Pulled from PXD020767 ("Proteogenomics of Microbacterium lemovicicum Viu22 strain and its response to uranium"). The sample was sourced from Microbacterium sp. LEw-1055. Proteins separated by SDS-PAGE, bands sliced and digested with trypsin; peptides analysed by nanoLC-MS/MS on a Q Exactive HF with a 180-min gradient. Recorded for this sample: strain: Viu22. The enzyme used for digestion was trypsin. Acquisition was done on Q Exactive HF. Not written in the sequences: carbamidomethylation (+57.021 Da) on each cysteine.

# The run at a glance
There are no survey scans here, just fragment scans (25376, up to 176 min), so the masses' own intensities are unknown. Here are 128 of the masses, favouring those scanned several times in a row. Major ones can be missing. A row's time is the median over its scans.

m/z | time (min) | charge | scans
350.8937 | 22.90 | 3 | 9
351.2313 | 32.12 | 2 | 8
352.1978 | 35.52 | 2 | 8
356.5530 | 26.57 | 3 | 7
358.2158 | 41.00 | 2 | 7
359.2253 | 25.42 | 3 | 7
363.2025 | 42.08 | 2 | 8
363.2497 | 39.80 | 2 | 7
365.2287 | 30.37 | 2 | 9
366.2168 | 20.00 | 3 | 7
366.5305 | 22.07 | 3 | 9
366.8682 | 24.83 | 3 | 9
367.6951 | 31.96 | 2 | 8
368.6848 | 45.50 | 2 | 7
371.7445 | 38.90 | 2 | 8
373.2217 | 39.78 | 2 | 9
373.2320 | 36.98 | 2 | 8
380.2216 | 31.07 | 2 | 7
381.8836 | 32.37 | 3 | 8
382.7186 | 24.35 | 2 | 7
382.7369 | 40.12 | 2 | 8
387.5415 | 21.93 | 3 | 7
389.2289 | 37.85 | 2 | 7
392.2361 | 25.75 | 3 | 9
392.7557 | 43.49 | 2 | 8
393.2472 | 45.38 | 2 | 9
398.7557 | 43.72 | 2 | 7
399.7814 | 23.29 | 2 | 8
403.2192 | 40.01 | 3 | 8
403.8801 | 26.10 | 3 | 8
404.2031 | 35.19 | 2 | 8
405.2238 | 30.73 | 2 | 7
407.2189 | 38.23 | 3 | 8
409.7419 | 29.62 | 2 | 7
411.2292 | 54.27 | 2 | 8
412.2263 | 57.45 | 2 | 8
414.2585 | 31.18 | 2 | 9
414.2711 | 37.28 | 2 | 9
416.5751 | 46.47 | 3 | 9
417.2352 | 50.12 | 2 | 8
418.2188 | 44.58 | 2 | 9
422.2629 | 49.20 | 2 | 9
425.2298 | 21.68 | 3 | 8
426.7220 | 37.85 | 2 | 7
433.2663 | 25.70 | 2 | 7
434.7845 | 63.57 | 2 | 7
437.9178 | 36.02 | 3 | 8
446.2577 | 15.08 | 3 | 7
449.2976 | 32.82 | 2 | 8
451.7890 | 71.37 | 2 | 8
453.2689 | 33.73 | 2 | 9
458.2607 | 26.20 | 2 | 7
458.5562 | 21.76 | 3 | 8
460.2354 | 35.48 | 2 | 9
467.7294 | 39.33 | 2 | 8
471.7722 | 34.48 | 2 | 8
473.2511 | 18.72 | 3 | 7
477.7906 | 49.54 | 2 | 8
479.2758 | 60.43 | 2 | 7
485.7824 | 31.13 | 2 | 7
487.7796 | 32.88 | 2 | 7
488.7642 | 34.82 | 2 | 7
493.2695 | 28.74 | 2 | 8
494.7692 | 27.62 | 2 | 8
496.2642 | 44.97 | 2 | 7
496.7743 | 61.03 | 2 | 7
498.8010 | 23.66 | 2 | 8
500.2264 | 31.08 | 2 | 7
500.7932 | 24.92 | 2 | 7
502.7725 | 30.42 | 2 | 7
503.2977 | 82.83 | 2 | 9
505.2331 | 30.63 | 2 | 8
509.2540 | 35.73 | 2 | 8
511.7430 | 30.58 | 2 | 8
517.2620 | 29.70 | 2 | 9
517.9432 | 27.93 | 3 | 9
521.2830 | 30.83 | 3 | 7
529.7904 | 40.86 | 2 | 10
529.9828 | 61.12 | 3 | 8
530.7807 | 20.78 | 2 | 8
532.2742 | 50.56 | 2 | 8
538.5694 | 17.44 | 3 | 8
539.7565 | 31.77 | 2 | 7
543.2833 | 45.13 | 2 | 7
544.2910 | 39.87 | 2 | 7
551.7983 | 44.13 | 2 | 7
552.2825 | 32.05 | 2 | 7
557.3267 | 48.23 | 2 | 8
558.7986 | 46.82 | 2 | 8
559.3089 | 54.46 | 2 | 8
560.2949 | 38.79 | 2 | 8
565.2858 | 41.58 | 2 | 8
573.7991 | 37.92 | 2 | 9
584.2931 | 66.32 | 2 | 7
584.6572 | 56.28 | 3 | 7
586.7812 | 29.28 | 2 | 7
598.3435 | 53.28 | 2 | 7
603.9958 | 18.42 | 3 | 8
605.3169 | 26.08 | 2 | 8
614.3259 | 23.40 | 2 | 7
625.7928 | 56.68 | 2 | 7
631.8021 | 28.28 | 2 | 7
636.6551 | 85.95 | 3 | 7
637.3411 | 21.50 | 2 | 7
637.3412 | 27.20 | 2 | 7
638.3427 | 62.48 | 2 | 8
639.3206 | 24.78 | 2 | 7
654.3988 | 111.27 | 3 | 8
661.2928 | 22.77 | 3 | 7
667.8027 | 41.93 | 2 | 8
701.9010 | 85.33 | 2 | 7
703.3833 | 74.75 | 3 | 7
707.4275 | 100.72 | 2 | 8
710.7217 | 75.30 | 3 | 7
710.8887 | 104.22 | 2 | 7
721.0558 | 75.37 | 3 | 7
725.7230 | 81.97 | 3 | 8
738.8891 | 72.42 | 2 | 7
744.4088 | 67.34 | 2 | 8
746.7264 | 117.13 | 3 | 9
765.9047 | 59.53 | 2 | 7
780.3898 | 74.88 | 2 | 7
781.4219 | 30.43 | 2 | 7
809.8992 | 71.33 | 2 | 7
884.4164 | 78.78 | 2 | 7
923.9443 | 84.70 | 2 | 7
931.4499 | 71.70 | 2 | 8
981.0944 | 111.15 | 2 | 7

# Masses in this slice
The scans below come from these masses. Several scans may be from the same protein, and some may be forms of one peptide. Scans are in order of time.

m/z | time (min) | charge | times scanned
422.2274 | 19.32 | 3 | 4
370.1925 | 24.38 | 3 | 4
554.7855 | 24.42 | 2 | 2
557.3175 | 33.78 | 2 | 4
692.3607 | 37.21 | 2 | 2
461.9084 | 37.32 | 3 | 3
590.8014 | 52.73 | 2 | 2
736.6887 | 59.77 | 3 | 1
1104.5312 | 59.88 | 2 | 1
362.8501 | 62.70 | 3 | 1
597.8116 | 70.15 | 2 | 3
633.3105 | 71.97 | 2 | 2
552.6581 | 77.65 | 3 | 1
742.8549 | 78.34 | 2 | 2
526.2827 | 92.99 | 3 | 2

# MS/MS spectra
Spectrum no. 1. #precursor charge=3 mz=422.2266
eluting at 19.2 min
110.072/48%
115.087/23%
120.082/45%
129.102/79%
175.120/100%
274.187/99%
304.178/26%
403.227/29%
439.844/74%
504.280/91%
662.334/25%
Interpretation: RFKDDVTEVR, secure, 99%
Ions assigned: 175.120 -> y1+ +R, 274.187 -> y2+ +V, 403.227 -> y3+ +E, 504.280 -> y4+ +T, 304.178 -> b2+ +RF, 662.334 -> b5+ +KDD, 120.082 -> immonium F

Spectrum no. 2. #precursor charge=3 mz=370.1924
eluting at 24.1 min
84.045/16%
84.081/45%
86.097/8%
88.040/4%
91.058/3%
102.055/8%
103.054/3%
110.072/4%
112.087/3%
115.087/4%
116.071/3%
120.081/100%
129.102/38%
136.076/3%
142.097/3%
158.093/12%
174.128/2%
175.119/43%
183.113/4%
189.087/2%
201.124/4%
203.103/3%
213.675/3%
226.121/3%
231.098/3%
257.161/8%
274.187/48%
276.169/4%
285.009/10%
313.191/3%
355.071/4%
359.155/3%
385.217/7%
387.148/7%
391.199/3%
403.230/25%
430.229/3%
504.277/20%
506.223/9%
Compared with scan 1, this peptide measures about 156.10 Da lighter. Recurring here: scan 1's y1+, y2+, y3+ and y4+. Moved by the same mass: that scan's b5+ to 506.223 (b4+ here).
Interpretation: FKDDVTEVR, secure, 98%
Ions assigned: 175.119 -> y1+ +R, 274.187 -> y2+ +V, 403.230 -> y3+ +E, 504.277 -> y4+ +T, 276.169 -> b2+ +FK, 391.199 -> b3+ +D, 506.223 -> b4+ +D, 158.093 -> y1-NH3+, 257.161 -> y2-NH3+, 385.217 -> y3-H2O+, 183.113 -> int(VT-H2O), 201.124 -> int(VT), 203.103 -> int(TE-CO), 231.098 -> int(TE), 359.155 -> int(KDD), 84.045 -> immonium E-H2O, 84.081 -> immonium K-NH3, 88.040 -> immonium D, 102.055 -> immonium E, 112.087 -> immonium R-NH3, 120.081 -> immonium F

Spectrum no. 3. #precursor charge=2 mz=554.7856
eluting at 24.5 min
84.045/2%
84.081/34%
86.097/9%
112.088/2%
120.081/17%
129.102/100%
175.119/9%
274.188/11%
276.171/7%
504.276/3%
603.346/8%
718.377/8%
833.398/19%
Same neutral mass as scan 2, at another charge and at about the same time. The peaks in common include scan 2's b2+, y1+, y2+ and y4+.
Interpretation: FKDDVTEVR, secure, 99%
Ions assigned: 175.119 -> y1+ +R, 274.188 -> y2+ +V, 504.276 -> y4+ +TE, 603.346 -> y5+ +V, 718.377 -> y6+ +D, 833.398 -> y7+ +D, 276.171 -> b2+ +FK, 84.045 -> immonium E-H2O, 84.081 -> immonium K-NH3, 112.088 -> immonium R-NH3, 120.081 -> immonium F

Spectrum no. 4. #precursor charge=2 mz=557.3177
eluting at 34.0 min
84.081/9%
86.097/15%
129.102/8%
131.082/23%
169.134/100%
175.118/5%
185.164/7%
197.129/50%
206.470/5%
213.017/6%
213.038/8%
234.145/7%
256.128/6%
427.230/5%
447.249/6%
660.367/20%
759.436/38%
Interpretation: SAPVVGGVNVSK, probable, 90%
Ions assigned: 234.145 -> y2+ +SK, 660.367 -> y7+, 759.436 -> y8+ +V, 256.128 -> b3+ +SAP, 129.102 -> y1-H2O+, 131.082 -> a2+, 84.081 -> immonium K-NH3

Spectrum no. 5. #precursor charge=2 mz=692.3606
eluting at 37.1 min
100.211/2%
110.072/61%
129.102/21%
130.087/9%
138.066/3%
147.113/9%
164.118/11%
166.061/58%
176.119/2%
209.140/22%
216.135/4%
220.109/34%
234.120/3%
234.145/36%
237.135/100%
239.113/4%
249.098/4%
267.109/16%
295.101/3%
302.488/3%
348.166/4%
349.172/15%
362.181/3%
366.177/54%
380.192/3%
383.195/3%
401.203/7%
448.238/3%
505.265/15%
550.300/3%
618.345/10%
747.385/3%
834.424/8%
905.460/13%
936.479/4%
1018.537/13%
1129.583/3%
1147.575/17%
Interpretation: VHEIASELGVDSK, secure, 99%
Ions assigned: 147.113 -> y1+ +K, 234.145 -> y2+ +S, 349.172 -> y3+ +D, 448.238 -> y4+ +V, 505.265 -> y5+ +G, 618.345 -> y6+ +L, 747.385 -> y7+ +E, 834.424 -> y8+ +S, 905.460 -> y9+ +A, 1018.537 -> y10+ +I, 1147.575 -> y11+ +E, 237.135 -> b2+ +VH, 366.177 -> b3+ +E, 550.300 -> b5+ +IA, 936.479 -> b9+, 129.102 -> y1-H2O+, 130.087 -> y1-NH3+, 216.135 -> y2-H2O+, 1129.583 -> y11-H2O+, 348.166 -> b3-H2O+, 209.140 -> a2+, 239.113 -> int(HE-CO), 249.098 -> int(HE-H2O), 267.109 -> int(HE), 362.181 -> int(HEI-H2O), 380.192 -> int(HEI), 401.203 -> int(EIAS), 110.072 -> immonium H

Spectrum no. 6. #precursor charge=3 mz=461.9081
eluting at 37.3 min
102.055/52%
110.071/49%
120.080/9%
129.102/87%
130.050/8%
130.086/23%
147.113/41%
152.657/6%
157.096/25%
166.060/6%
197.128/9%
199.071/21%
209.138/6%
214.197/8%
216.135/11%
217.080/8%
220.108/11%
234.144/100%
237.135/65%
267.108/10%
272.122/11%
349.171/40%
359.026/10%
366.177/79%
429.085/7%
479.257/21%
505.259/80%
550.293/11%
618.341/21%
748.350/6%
Same neutral mass as scan 5, at another charge and at about the same time. Recurring here: scan 5's b2+, b3+, b5+, y1+, y2+, y3+, y5+ and y6+.
Interpretation: VHEIASELGVDSK, secure, 99%
Ions assigned: 147.113 -> y1+ +K, 234.144 -> y2+ +S, 349.171 -> y3+ +D, 505.259 -> y5+ +GV, 618.341 -> y6+ +L, 237.135 -> b2+ +VH, 366.177 -> b3+ +E, 479.257 -> b4+ +I, 550.293 -> b5+ +A, 129.102 -> y1-H2O+, 130.086 -> y1-NH3+, 216.135 -> y2-H2O+, 748.350 -> b7-H2O+, 209.138 -> a2+, 157.096 -> int(GV), 199.071 -> int(SE-H2O), 217.080 -> int(SE), 267.108 -> int(HE), 272.122 -> int(GVD), 102.055 -> immonium E, 110.071 -> immonium H

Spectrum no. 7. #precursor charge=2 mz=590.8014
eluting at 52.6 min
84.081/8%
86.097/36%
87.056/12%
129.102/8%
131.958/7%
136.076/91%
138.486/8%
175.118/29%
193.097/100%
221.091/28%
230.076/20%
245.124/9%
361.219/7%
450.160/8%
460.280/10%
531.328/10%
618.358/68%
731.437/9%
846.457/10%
Interpretation: GYNDISAVVSR, secure, 99%
Ions assigned: 175.118 -> y1+ +R, 361.219 -> y3+ +VS, 460.280 -> y4+ +V, 531.328 -> y5+ +A, 618.358 -> y6+ +S, 731.437 -> y7+ +I, 846.457 -> y8+ +D, 221.091 -> b2+ +GY, 450.160 -> b4+ +ND, 245.124 -> y2-NH3+, 193.097 -> a2+, 230.076 -> int(ND), 86.097 -> immonium L/I, 87.056 -> immonium N, 136.076 -> immonium Y

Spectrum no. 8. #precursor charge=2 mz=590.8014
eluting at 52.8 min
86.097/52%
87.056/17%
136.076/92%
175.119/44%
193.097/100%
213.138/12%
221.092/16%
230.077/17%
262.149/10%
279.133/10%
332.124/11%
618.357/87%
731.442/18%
Same precursor as scan 7 and at about the same time. Shared peaks include that scan's b2+, y1+, y6+ and y7+.
Interpretation: GYNDISAVVSR, secure, 99%
Ions assigned: 175.119 -> y1+ +R, 262.149 -> y2+ +S, 618.357 -> y6+, 731.442 -> y7+ +I, 221.092 -> b2+ +GY, 193.097 -> a2+, 230.077 -> int(ND), 86.097 -> immonium L/I, 87.056 -> immonium N, 136.076 -> immonium Y

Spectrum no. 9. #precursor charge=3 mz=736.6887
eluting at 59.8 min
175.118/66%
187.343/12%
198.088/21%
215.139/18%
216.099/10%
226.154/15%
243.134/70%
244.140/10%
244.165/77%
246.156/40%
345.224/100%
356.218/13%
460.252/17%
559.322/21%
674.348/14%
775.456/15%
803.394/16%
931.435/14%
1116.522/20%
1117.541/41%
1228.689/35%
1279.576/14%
Interpretation: QSASLGVQSAYGQQEDVDGIR, secure, 99%
Ions assigned: 175.118 -> y1+ +R, 345.224 -> y3+ +GI, 460.252 -> y4+ +D, 559.322 -> y5+ +V, 674.348 -> y6+ +D, 803.394 -> y7+ +E, 931.435 -> y8+ +Q, 1116.522 -> y10+ +GQ, 1279.576 -> y11+ +Y, 216.099 -> b2+ +QS, 198.088 -> b2-H2O+

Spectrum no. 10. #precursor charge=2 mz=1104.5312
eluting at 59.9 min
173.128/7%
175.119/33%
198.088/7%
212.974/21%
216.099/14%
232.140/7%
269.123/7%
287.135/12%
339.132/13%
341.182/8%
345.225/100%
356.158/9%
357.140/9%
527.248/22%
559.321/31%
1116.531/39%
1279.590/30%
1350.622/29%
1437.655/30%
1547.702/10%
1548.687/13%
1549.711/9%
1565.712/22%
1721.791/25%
Same neutral mass as scan 9, in a different charge state and at about the same time. The peaks in common include that scan's b2+, y1+, y3+, y5+, y10+ and y11+.
Interpretation: QSASLGVQSAYGQQEDVDGIR, secure, 99%
Ions assigned: 175.119 -> y1+ +R, 345.225 -> y3+ +GI, 559.321 -> y5+ +VD, 1116.531 -> y10+, 1279.590 -> y11+ +Y, 1350.622 -> y12+ +A, 1437.655 -> y13+ +S, 1565.712 -> y14+ +Q, 1721.791 -> y16+ +GV, 216.099 -> b2+ +QS, 287.135 -> b3+ +A, 1547.702 -> y14-H2O+, 1548.687 -> y14-NH3+, 198.088 -> b2-H2O+, 269.123 -> b3-H2O+, 356.158 -> b4-H2O+, 357.140 -> b4-NH3+, 527.248 -> b6-NH3+

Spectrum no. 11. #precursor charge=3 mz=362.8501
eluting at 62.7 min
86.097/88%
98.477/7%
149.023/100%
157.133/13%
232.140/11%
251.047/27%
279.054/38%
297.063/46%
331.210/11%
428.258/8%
Interpretation: [Acetyl]-M[Oxidation]SEPRPVGR, probable, 90%
Ions assigned: 232.140 -> y2+ +GR, 331.210 -> y3+ +V, 428.258 -> y4+ +P

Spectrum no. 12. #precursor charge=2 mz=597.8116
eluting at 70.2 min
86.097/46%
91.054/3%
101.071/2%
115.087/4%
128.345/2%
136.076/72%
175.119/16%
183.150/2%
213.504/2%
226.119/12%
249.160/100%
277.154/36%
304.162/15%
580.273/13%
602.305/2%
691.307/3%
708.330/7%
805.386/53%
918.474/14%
Interpretation: YILPQFEER, secure, 99%
Ions assigned: 175.119 -> y1+ +R, 304.162 -> y2+ +E, 580.273 -> y4+ +FE, 708.330 -> y5+ +Q, 805.386 -> y6+ +P, 918.474 -> y7+ +L, 277.154 -> b2+ +YI, 691.307 -> y5-NH3+, 249.160 -> a2+, 226.119 -> int(PQ), 86.097 -> immonium L/I, 101.071 -> immonium Q, 136.076 -> immonium Y

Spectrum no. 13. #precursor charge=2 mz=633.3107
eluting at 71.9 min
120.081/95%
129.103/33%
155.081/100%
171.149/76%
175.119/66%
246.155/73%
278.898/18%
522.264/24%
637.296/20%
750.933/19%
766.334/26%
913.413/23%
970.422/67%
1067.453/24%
Interpretation: VVPGFEDFEAR, secure, 99%
Ions assigned: 175.119 -> y1+ +R, 246.155 -> y2+ +A, 522.264 -> y4+ +FE, 637.296 -> y5+ +D, 766.334 -> y6+ +E, 913.413 -> y7+ +F, 970.422 -> y8+ +G, 171.149 -> a2+, 155.081 -> int(PG), 120.081 -> immonium F

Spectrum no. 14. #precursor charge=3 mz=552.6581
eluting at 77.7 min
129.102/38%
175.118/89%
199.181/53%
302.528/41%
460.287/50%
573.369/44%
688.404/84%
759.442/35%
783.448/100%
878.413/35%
Interpretation: QRIITGNLADLIATR via the M+1 peak, probable, 90%
Ions assigned: 175.118 -> y1+ +R, 460.287 -> y4+ +IAT, 573.369 -> y5+ +L, 688.404 -> y6+ +D, 759.442 -> y7+ +A, 783.448 -> b7+

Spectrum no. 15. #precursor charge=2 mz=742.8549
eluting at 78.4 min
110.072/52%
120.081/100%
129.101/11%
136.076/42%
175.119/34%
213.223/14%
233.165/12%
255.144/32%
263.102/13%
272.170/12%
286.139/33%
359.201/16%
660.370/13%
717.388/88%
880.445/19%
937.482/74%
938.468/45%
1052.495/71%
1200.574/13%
Interpretation: GDLFDGYGSTLSPR, secure, 99%
Ions assigned: 175.119 -> y1+ +R, 272.170 -> y2+ +P, 359.201 -> y3+ +S, 660.370 -> y6+ +STL, 717.388 -> y7+ +G, 880.445 -> y8+ +Y, 937.482 -> y9+ +G, 1052.495 -> y10+ +D, 286.139 -> b3+ +GDL, 255.144 -> y2-NH3+, 263.102 -> int(FD), 120.081 -> immonium F, 136.076 -> immonium Y

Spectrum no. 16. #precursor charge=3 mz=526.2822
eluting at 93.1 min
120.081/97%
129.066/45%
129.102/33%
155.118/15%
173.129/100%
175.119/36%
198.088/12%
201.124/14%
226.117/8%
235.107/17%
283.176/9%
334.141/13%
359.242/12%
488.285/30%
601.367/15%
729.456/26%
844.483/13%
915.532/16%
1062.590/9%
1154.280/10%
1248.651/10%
Interpretation: GASIADFADKLEALR, secure, 99%
Ions assigned: 175.119 -> y1+ +R, 359.242 -> y3+ +AL, 488.285 -> y4+ +E, 601.367 -> y5+ +L, 729.456 -> y6+ +K, 844.483 -> y7+ +D, 915.532 -> y8+ +A, 1062.590 -> y9+ +F, 1248.651 -> y11+ +AD, 129.066 -> b2+ +GA, 198.088 -> b3-H2O+, 173.129 -> int(SI-CO), 201.124 -> int(SI), 334.141 -> int(ADF), 120.081 -> immonium F

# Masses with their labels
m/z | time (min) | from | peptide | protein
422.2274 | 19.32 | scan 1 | RFKDDVTEVR | infB
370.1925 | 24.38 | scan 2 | FKDDVTEVR | infB
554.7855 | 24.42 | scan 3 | FKDDVTEVR | infB
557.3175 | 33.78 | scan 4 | SAPVVGGVNVSK | infB
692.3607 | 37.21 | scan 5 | VHEIASELGVDSK | infB
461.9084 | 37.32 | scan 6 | VHEIASELGVDSK | infB
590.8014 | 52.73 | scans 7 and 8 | GYNDISAVVSR | -
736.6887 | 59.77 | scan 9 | QSASLGVQSAYGQQEDVDGIR | -
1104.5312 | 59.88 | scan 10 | QSASLGVQSAYGQQEDVDGIR | -
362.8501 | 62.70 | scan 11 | [Acetyl]-M[Oxidation]SEPRPVGR | -
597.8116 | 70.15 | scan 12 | YILPQFEER | -
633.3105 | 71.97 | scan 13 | VVPGFEDFEAR | -
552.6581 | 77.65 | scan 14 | QRIITGNLADLIATR via the M+1 peak | -
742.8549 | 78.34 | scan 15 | GDLFDGYGSTLSPR | -
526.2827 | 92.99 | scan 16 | GASIADFADKLEALR | infB

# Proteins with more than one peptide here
- Scans 1, 2, 3, 4, 5, 6 and 16: 5 peptides of Translation initiation factor IF-2 (infB, A0A4Y3QHI4, Microbacterium testaceum). These scans cover residues 6-18, 317-328, 339-353 and 895-904 of its 936 residues.